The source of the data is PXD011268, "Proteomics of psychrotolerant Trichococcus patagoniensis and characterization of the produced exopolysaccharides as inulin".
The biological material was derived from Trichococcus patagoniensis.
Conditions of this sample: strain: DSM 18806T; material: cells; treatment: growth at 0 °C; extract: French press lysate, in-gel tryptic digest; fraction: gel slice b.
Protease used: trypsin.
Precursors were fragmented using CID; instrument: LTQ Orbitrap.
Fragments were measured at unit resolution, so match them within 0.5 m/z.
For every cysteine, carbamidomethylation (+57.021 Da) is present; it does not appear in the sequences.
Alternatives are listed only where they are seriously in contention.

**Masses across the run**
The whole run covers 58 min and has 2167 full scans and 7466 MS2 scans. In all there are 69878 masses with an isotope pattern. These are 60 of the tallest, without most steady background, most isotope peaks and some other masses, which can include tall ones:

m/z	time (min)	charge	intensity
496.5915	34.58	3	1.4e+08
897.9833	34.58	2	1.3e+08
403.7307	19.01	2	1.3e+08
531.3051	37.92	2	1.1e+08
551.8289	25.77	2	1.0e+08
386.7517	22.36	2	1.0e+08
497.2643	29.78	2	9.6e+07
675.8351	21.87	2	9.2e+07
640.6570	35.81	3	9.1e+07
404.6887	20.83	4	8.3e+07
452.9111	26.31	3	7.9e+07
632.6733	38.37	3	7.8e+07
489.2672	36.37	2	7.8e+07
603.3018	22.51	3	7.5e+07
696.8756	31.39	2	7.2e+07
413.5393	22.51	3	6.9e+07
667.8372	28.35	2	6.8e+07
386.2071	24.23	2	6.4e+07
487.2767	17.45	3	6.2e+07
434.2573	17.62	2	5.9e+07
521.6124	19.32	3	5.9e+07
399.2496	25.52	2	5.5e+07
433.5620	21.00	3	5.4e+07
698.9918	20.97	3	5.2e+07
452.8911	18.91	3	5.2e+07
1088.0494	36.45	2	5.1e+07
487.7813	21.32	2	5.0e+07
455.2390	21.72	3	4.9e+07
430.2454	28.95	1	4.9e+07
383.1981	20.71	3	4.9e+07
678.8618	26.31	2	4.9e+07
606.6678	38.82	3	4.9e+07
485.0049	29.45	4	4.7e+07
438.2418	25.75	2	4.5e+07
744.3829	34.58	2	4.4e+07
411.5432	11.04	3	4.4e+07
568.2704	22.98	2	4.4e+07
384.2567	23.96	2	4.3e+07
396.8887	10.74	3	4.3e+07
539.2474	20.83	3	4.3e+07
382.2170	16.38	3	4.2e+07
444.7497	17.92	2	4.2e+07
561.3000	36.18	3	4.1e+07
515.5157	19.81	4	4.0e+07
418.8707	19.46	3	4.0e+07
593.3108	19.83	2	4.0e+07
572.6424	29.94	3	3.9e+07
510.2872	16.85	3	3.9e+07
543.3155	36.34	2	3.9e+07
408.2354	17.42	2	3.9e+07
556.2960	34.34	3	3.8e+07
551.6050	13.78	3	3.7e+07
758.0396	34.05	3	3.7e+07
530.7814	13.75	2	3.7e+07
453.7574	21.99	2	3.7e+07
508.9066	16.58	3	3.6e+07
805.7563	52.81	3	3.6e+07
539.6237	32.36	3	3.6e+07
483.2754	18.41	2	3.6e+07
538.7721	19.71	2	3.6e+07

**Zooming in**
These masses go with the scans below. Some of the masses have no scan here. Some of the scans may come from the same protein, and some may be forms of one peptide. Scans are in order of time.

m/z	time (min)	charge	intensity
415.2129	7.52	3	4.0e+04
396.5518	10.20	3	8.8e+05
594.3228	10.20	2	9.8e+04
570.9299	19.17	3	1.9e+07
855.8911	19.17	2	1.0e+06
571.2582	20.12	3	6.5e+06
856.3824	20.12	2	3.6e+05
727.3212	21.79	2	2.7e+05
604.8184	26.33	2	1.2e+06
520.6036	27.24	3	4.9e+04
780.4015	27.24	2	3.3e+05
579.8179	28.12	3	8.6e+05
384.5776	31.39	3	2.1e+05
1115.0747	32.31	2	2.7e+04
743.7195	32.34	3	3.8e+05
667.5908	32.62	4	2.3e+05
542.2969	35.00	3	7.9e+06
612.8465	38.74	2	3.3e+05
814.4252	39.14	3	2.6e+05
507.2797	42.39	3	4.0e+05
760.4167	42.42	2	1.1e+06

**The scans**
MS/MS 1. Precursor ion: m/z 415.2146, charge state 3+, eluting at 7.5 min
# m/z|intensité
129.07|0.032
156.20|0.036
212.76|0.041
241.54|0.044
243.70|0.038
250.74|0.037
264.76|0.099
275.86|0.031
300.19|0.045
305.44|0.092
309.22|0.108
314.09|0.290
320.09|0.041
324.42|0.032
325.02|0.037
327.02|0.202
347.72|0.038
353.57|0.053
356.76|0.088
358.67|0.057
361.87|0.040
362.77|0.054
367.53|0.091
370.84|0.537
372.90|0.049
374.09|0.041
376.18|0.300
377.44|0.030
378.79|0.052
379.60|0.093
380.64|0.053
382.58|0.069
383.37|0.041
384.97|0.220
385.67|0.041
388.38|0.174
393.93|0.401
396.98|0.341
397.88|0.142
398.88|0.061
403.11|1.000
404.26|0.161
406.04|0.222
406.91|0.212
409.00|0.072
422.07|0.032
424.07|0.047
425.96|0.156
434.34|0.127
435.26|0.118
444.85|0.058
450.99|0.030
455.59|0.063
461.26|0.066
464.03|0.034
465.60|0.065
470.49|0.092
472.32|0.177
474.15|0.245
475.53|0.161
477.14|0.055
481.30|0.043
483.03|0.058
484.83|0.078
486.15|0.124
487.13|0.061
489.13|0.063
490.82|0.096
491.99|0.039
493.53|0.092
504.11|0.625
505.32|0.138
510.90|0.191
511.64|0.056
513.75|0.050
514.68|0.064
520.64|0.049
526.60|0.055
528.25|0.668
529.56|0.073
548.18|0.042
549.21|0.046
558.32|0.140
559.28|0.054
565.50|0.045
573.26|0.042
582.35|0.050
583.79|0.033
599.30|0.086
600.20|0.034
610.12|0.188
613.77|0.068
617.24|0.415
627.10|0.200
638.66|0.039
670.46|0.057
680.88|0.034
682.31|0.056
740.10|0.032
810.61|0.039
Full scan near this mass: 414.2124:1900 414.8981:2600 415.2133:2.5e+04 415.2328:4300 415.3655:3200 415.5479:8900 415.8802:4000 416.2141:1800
Peak labels:
y3: 376.18
y4: 504.11
y5: 617.24
y5^2+: 309.22
y9^2+: 558.32
b4: 528.25
b4^2+: 264.76
b5: 627.10
b5^2+: 314.09
b6^2+: 370.84
y4-H2O: 486.15
Peptide call: KM[+15.9949]DHVLQSNR
Confidence in the match: 99%
From: Septation ring formation regulator EzrA (ezrA, A0A2T5IR57)

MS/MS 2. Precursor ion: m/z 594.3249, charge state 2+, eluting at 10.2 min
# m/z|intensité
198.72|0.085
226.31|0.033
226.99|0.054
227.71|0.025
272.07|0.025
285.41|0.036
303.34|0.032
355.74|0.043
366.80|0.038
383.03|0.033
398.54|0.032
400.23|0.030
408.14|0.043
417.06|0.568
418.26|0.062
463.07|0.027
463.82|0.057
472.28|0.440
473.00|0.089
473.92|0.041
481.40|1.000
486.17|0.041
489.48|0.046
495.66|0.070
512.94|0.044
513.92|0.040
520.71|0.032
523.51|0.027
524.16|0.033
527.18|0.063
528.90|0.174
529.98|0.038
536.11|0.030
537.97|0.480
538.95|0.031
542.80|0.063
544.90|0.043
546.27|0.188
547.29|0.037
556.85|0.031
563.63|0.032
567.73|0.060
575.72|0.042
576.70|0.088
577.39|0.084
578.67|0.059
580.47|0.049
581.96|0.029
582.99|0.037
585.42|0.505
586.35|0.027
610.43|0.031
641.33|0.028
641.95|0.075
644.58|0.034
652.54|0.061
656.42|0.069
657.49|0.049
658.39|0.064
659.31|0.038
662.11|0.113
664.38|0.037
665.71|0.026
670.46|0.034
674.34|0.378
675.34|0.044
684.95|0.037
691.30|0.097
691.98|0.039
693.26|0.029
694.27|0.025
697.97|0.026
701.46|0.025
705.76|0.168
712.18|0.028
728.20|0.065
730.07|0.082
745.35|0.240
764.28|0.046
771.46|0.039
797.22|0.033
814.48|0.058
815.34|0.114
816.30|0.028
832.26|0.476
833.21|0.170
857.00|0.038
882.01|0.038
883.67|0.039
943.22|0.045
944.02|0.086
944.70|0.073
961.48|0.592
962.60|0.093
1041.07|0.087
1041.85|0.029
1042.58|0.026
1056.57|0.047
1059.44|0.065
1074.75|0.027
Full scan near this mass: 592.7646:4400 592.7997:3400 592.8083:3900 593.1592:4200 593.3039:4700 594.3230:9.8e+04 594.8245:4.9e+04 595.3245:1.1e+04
Peak labels:
y3: 417.06
y4: 546.27
y5: 674.34
y6: 745.35
y7: 832.26
y8: 961.48
y8^2+: 481.40
y9^2+: 537.97
b2: 226.99
y7-NH3: 815.34
y8-H2O^2+: 472.28
y9-H2O^2+: 528.90
precursor-H2O^2+: 585.42
y4 isotope: 547.29
y5 isotope: 675.34
y7-NH3 isotope: 816.30
y7 isotope: 833.21
y8 isotope: 962.60
Peptide call: LLESAQENRK
Confidence in the match: 99%
From: Septation ring formation regulator EzrA (ezrA, A0A2T5IR57)

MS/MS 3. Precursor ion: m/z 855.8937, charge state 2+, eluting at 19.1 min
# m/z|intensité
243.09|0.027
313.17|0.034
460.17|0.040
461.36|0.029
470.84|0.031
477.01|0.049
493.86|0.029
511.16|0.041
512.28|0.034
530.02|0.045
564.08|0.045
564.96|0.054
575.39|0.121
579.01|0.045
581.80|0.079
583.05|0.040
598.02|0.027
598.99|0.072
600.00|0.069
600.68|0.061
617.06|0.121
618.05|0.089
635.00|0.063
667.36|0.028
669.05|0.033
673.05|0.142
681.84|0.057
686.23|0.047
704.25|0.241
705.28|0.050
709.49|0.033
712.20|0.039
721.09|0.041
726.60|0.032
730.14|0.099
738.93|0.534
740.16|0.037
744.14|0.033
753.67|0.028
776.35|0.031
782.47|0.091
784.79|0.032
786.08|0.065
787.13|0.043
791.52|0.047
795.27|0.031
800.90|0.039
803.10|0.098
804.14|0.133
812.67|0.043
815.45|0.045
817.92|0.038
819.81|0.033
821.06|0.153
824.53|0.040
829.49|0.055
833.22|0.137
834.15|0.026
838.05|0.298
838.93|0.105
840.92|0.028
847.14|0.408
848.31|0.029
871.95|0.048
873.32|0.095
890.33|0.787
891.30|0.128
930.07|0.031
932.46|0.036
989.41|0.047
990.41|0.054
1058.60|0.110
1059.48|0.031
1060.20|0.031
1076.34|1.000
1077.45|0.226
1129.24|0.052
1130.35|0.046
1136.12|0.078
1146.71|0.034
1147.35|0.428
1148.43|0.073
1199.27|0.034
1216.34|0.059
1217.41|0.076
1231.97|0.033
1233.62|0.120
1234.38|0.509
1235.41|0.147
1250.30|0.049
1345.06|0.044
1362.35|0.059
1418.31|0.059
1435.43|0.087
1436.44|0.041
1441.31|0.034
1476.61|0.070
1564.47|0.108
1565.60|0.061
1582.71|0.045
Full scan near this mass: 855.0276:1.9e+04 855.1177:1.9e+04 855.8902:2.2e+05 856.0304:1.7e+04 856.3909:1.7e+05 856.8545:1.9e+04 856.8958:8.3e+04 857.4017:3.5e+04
Peak labels:
y6: 704.25
y7: 833.22
y8: 890.33
y9: 1076.34
y10: 1147.35
y11: 1234.38
y13: 1476.61
y13^2+: 738.93
b4: 477.01
b5: 564.08
b7: 821.06
b11: 1250.30
b13: 1435.43
b14: 1564.47
y6-H2O: 686.23
y8-NH3: 873.32
y11-H2O: 1216.34
y11-NH3: 1217.41
b4-NH3: 460.17
b6-H2O: 617.06
b7-H2O: 803.10
b7-NH3: 804.14
y13-H2O^2+ or y13-NH3^2+: 730.14
precursor-H2O^2+: 847.14
y6 isotope: 705.28
y7 isotope: 834.15
y8 isotope: 891.30
y9 isotope: 1077.45
y10 isotope: 1148.43
y11 isotope: 1235.41
b13 isotope: 1436.44
b14 isotope: 1565.60
Peptide call: SFNQSAWGEENGKEK
Confidence in the match: 99%
From: Nucleoside-binding protein (C8U37_10728, A0A2T5ILG2)

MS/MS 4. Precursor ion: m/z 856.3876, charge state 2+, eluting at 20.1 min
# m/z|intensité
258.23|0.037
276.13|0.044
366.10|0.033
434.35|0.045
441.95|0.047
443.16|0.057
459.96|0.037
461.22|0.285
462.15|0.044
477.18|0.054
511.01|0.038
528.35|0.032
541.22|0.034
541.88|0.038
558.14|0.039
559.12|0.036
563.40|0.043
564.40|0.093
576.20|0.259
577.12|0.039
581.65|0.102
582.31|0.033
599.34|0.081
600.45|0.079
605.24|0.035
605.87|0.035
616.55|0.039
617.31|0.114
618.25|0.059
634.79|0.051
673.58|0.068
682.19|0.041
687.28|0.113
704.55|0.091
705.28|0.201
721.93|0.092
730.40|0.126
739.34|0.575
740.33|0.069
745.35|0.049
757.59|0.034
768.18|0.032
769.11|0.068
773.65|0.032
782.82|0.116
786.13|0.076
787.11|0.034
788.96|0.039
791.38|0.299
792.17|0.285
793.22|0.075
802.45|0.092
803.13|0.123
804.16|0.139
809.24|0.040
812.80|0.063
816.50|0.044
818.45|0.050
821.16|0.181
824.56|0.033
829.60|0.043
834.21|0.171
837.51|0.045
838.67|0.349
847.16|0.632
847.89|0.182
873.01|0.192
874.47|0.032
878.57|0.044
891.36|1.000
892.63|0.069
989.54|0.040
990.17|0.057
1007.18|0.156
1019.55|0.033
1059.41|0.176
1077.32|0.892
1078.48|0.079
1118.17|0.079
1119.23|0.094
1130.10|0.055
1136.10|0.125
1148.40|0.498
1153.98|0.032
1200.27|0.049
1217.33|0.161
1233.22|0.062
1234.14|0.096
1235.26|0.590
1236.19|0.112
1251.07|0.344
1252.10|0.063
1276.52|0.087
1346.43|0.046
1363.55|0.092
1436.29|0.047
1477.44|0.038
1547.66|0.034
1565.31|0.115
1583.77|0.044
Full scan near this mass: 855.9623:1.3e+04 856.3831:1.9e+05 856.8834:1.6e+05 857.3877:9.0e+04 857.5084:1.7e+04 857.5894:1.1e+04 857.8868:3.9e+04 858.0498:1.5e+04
Against scan 3, the neutral mass is about 0.99 Da heavier. The peaks in common include that scan's b4, b7 and y13^2+.
Peak labels:
y2: 276.13
y4: 461.22
y5: 576.20
y6: 705.28
y7: 834.21
y8: 891.36
y9: 1077.32
y10: 1148.40
y11: 1235.26
y12: 1363.55
y12^2+: 682.19
y13: 1477.44
y13^2+: 739.34
y14^2+: 812.80
b4: 477.18
b7: 821.16
b9: 1007.18
b10: 1136.10
b11: 1251.07
b14: 1565.31
y4-H2O: 443.16
y5-H2O: 558.14
y6-H2O: 687.28
y9-H2O: 1059.41
y11-H2O: 1217.33
y12-NH3: 1346.43
y13-H2O^2+: 730.40
b4-NH3: 459.96
b6-H2O: 617.31
b7-H2O: 803.13
b7-NH3: 804.16
b9-NH3: 990.17
b10-H2O: 1118.17
b10-NH3: 1119.23
b11-H2O: 1233.22
precursor-H2O^2+: 847.16
y4 isotope: 462.15
y5 isotope: 577.12
b6-H2O isotope: 618.25
y9 isotope: 1078.48
y11 isotope: 1236.19
b11 isotope: 1252.10
Peptide call: SFNQSAWGEEN[+0.9840]GKEK
Confidence in the match: 98%
From: Nucleoside-binding protein (C8U37_10728, A0A2T5ILG2)

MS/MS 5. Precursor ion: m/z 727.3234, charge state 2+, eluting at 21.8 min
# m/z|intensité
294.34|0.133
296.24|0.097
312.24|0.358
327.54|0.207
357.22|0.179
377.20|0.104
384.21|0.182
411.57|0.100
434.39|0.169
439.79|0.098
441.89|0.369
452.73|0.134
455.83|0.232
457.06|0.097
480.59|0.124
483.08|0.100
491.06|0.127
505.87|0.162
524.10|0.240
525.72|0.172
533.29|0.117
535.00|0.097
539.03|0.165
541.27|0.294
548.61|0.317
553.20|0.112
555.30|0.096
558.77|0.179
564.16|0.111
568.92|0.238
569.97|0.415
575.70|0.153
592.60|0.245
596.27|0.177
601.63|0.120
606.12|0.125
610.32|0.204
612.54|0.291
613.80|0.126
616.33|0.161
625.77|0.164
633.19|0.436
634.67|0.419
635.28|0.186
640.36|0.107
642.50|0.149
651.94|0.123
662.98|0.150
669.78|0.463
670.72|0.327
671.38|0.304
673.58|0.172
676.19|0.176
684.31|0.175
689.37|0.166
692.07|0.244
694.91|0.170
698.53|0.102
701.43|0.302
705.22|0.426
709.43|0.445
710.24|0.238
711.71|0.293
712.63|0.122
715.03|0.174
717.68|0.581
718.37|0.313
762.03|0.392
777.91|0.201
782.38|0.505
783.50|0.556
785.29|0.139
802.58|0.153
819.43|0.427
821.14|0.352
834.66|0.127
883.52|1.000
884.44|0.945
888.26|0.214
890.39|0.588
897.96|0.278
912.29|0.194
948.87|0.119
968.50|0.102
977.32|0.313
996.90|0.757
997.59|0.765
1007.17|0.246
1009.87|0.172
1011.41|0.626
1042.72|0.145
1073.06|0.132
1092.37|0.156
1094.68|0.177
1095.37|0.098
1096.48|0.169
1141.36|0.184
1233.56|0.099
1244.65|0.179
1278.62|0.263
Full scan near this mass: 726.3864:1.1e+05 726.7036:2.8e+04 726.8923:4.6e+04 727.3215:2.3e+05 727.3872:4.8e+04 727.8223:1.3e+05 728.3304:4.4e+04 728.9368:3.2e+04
Relative to scan 3, the neutral mass is about 257.14 Da lighter. Shared peaks include that scan's b5 and b7. Moved by the same mass, divided by the ion's charge: scan 3's y8 to 633.19 (y6 here), y9 to 819.43 (y7 here), y10 to 890.39 (y8 here), y11 to 977.32 (y9 here), y13^2+ to 610.32 (y11^2+ here).
Peak labels:
y6: 633.19
y7: 819.43
y8: 890.39
y9: 977.32
y10^2+: 553.20
y11^2+: 610.32
b5: 564.16
b6: 635.28
b7: 821.14
precursor-H2O^2+: 718.37
Peptide call: SFNQSAWGEENGK
Confidence in the match: 90%
From: Nucleoside-binding protein (C8U37_10728, A0A2T5ILG2)

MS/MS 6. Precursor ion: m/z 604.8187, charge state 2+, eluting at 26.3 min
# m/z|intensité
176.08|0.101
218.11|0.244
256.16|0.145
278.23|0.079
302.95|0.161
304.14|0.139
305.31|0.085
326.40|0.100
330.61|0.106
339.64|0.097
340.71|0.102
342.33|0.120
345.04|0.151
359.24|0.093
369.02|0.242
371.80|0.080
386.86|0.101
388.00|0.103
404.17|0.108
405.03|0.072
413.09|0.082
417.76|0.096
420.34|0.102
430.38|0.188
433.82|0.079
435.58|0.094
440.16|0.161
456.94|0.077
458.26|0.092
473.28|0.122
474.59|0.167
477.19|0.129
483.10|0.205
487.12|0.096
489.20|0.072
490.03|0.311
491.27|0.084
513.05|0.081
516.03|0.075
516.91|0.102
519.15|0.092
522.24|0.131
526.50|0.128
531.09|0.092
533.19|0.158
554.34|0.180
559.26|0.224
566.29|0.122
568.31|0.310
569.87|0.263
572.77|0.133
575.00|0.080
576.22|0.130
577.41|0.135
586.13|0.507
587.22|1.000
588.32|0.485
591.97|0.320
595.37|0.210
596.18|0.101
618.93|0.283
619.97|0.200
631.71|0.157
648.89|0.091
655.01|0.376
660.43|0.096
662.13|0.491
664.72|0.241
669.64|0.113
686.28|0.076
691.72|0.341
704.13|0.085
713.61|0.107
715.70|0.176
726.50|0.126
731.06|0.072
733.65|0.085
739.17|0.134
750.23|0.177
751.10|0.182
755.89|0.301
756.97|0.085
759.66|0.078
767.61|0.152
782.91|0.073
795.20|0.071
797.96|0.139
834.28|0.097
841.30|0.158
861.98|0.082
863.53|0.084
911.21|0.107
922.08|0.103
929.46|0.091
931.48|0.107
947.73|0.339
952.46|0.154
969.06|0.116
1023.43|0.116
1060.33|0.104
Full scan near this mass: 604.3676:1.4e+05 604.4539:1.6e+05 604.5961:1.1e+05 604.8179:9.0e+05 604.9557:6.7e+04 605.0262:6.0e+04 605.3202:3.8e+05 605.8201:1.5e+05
Peak labels:
y5: 655.01
y9: 1023.43
b5: 483.10
Peptide call: ANILAATYSER
Confidence in the match: 90%
From: Pyruvate kinase (C8U37_10390, A0A2T5IPF3)

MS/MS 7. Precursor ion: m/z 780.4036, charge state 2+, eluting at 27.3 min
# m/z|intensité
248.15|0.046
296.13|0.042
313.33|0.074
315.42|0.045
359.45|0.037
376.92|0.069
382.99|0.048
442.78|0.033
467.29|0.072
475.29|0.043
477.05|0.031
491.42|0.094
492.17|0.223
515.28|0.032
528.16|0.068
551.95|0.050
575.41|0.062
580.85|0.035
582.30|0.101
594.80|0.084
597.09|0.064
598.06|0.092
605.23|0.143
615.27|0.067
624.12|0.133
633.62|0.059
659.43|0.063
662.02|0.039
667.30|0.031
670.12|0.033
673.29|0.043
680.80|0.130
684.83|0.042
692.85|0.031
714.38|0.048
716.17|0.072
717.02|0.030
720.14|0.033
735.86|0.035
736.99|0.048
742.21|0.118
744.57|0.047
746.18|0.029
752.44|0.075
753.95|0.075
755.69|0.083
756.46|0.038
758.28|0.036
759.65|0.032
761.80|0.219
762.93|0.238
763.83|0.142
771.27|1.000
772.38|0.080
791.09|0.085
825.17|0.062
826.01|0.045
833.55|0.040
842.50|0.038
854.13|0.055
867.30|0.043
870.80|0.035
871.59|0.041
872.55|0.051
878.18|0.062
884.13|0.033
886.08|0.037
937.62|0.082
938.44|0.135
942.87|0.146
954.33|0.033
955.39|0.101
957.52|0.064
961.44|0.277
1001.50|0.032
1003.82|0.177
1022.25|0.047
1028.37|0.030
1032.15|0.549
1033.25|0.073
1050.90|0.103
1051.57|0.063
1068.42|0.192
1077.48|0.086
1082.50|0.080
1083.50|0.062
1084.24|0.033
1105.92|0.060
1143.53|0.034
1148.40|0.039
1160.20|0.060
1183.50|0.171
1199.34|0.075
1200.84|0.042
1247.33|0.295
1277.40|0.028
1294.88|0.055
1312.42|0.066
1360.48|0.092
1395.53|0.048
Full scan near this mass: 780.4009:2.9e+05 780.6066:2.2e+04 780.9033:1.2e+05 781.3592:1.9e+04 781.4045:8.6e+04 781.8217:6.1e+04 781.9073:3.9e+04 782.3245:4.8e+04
Peak labels:
y2: 248.15
y4: 492.17
y5: 605.23
y8: 961.44
y11^2+: 624.12
y12: 1360.48
y12^2+: 680.80
b5: 528.16
b7: 714.38
b9: 955.39
b10: 1068.42
b11: 1183.50
y10-NH3: 1143.53
b3-NH3: 296.13
b6-NH3: 582.30
b9-NH3: 938.44
b13-H2O: 1395.53
precursor-H2O^2+: 771.27
Peptide call: QAISQADQLIDETK
Confidence in the match: 99%
From: Septation ring formation regulator EzrA (ezrA, A0A2T5IR57)

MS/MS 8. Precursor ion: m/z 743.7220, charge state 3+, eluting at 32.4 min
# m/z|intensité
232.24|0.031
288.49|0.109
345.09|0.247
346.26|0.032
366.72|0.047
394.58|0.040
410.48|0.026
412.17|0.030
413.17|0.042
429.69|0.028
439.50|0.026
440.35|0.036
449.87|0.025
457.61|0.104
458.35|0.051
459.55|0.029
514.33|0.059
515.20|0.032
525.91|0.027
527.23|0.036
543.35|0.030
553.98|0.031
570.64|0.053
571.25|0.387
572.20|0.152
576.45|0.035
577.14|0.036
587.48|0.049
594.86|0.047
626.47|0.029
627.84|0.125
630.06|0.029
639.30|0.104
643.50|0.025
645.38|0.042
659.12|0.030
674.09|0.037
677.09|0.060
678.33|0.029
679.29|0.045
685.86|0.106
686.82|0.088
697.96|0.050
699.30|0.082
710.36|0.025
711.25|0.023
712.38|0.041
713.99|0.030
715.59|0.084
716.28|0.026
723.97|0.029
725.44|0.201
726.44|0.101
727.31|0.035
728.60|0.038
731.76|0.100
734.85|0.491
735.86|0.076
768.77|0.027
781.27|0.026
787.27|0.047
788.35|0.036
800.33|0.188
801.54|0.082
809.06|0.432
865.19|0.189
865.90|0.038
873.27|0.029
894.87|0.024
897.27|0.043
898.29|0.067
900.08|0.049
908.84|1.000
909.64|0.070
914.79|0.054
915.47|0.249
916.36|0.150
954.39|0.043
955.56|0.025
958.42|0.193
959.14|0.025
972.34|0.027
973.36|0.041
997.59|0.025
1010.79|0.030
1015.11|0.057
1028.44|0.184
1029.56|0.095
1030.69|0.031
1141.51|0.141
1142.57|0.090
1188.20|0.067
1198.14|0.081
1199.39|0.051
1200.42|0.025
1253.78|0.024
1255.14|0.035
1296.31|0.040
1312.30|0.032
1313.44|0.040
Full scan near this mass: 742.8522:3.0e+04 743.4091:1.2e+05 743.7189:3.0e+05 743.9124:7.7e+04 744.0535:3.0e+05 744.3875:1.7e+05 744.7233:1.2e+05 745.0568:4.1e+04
Peak labels:
y5: 587.48
y6: 715.59
y10^2+: 594.86
y14^2+: 809.06
y15^2+: 865.19
y16^2+: 908.84
y17^2+: 958.42
y17^3+: 639.30
y18^2+: 1015.11
b4: 413.17
b19^2+: 1028.44
y14-NH3^2+ or y14-H2O^2+: 800.33
Peptide call: EALVSLEGNQEENTKALLDR
Confidence in the match: 99%
From: Ferrous iron transport protein B (C8U37_10876, A0A2T5IL21)

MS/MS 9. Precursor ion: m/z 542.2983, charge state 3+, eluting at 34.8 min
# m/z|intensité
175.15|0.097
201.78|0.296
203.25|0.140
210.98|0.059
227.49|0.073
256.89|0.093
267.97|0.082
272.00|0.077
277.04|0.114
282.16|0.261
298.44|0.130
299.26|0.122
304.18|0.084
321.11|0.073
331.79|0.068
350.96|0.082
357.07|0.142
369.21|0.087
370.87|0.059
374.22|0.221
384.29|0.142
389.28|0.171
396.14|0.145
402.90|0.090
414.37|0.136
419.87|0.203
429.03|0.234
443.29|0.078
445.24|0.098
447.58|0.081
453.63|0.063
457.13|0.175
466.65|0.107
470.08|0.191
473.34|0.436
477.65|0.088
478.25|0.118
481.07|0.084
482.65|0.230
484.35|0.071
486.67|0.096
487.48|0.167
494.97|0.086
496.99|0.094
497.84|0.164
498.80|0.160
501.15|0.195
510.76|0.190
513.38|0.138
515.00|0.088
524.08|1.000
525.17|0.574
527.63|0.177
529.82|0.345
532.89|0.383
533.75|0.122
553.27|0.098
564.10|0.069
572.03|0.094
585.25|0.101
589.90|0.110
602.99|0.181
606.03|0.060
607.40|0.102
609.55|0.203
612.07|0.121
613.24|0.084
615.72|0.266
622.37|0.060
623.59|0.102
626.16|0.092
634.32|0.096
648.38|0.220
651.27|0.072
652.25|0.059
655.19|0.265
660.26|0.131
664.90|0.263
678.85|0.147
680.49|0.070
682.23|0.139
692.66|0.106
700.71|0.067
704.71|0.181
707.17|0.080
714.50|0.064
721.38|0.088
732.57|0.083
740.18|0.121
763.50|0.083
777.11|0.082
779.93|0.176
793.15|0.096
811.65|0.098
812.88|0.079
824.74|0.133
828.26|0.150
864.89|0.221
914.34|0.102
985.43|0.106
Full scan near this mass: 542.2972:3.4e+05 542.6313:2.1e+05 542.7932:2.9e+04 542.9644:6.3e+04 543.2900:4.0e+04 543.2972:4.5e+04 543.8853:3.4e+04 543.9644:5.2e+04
Peak labels: no assignments
Peptide call: none found

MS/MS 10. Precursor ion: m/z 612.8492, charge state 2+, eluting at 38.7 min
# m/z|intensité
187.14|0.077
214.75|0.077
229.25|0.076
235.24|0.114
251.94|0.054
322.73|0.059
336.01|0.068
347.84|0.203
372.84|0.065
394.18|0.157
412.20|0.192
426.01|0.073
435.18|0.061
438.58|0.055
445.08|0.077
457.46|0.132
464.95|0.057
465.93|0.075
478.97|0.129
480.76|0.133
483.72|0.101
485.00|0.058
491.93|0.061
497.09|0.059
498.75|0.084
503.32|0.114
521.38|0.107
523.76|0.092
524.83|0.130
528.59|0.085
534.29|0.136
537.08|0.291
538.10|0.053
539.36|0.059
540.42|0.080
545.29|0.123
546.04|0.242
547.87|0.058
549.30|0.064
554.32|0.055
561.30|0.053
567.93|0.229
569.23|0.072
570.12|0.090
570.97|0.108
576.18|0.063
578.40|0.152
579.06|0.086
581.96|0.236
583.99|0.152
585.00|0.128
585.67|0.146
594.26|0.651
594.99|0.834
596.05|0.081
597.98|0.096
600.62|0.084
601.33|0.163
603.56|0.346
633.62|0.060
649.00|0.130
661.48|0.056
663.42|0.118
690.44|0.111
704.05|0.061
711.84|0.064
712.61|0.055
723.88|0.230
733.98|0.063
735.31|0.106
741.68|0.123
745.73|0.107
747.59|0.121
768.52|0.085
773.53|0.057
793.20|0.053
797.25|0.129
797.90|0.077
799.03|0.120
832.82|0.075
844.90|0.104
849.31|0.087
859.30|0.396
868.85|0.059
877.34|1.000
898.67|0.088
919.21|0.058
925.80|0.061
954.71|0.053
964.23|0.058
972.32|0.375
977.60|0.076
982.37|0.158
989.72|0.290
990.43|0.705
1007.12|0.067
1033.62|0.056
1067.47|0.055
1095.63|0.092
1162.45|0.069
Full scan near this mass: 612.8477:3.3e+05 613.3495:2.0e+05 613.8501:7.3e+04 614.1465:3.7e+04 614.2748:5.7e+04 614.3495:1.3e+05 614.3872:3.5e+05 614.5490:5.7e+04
Peak labels:
y9: 982.37
y10: 1095.63
b5: 570.12
b8: 877.34
b9: 990.43
b8-H2O: 859.30
precursor-H2O^2+: 603.56
Peptide call: EITLIHGIITD
Confidence in the match: 95%
From: Pyrimidine-nucleoside phosphorylase (C8U37_10519, A0A2T5IMU0)

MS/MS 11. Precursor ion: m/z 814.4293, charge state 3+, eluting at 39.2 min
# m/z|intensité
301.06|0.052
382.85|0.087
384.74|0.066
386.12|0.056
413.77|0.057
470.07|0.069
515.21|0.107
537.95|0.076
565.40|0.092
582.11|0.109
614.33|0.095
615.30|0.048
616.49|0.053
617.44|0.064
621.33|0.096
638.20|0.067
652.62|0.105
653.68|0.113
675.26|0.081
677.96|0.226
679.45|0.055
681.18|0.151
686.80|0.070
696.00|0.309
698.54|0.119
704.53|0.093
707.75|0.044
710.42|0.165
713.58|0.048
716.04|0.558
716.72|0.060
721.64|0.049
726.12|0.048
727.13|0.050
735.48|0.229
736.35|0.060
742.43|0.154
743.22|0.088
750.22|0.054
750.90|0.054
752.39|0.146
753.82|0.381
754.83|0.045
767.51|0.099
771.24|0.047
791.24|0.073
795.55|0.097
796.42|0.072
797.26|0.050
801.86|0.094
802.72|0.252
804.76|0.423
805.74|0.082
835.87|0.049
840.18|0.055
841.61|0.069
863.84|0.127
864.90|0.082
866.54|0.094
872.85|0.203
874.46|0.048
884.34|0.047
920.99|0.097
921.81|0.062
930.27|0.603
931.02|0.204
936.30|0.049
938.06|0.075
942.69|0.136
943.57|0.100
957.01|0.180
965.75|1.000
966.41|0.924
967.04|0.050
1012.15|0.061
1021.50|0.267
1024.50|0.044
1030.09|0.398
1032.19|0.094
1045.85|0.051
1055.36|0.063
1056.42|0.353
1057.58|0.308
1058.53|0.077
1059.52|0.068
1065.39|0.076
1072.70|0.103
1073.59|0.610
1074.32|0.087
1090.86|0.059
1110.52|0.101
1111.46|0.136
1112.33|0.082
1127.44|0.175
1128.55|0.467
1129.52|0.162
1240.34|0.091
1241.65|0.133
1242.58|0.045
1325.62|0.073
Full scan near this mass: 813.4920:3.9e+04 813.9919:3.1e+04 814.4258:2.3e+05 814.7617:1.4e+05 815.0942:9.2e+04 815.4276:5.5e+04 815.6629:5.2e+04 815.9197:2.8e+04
Peak labels:
y5: 617.44
y12^2+: 696.00
y13^2+: 752.39
y15^2+: 872.85
y16^2+: 930.27
y17^2+: 965.75
y18^2+: 1030.09
y19^2+: 1073.59
b6: 582.11
y20^3+ or b14-H2O^2+: 753.82
b16^2+ or y15-H2O^2+: 863.84
Peptide call: [-17.0265]-QAISQADQLIDETKNSVEKVNK
Confidence in the match: 99%
From: Septation ring formation regulator EzrA (ezrA, A0A2T5IR57)

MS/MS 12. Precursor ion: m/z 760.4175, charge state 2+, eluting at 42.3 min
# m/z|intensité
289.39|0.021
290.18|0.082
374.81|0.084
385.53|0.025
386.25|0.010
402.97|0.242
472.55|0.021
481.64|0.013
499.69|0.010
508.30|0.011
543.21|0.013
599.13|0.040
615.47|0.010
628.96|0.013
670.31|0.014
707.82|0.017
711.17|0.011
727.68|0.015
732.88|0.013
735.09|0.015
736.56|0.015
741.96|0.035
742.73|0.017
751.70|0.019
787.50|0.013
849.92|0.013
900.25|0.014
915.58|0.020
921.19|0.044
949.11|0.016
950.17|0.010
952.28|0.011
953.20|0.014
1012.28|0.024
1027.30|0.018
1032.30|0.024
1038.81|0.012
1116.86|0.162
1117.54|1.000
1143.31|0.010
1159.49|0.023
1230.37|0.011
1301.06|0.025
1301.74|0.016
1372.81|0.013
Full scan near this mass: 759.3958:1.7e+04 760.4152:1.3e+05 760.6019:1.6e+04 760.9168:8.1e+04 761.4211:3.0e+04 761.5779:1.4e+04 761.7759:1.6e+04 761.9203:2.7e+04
Peak labels:
y8: 921.19
y10: 1117.54
b3: 290.18
b4: 402.97
b6: 599.13
b10: 1012.28
b11: 1159.49
a4: 374.81
Peptide call: AM[+15.9949]AIPVADNLFTLK
Confidence in the match: 99%
From: Septation ring formation regulator EzrA (ezrA, A0A2T5IR57)

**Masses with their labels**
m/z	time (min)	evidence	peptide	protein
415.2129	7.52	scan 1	KM[+15.9949]DHVLQSNR	ezrA
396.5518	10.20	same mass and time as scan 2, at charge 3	LLESAQENRK	ezrA
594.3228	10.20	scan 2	LLESAQENRK	ezrA
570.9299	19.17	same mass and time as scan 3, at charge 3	SFNQSAWGEENGKEK	Nucleoside-binding protein (A0A2T5ILG2)
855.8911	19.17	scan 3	SFNQSAWGEENGKEK	Nucleoside-binding protein (A0A2T5ILG2)
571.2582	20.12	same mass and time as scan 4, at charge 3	SFNQSAWGEEN[+0.9840]GKEK	Nucleoside-binding protein (A0A2T5ILG2)
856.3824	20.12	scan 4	SFNQSAWGEEN[+0.9840]GKEK	Nucleoside-binding protein (A0A2T5ILG2)
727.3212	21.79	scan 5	SFNQSAWGEENGK	Nucleoside-binding protein (A0A2T5ILG2)
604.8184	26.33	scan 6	ANILAATYSER	Pyruvate kinase (A0A2T5IPF3)
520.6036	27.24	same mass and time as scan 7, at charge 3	QAISQADQLIDETK	ezrA
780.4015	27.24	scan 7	QAISQADQLIDETK	ezrA
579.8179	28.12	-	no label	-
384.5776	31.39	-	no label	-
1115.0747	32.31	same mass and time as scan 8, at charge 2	EALVSLEGNQEENTKALLDR	Ferrous iron transport protein B (A0A2T5IL21)
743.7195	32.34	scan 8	EALVSLEGNQEENTKALLDR	Ferrous iron transport protein B (A0A2T5IL21)
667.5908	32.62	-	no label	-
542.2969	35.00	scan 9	no label	-
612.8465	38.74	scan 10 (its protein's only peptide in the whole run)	EITLIHGIITD	Pyrimidine-nucleoside phosphorylase (A0A2T5IMU0) (rests on one peptide)
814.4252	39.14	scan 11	[-17.0265]-QAISQADQLIDETKNSVEKVNK	ezrA
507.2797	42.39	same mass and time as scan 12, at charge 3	AM[+15.9949]AIPVADNLFTLK	ezrA
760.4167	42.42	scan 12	AM[+15.9949]AIPVADNLFTLK	ezrA

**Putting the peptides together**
- Scans 1, 2, 7, 11 and 12: 5 peptides of Septation ring formation regulator EzrA (ezrA, A0A2T5IR57). These scans cover residues 42-55, 106-127, 132-141 and 319-328 of its 572 residues.
- Scans 3, 4 and 5: 2 peptides of Nucleoside-binding protein (C8U37_10728, A0A2T5ILG2). These scans cover residues 63-77 of its 357 residues.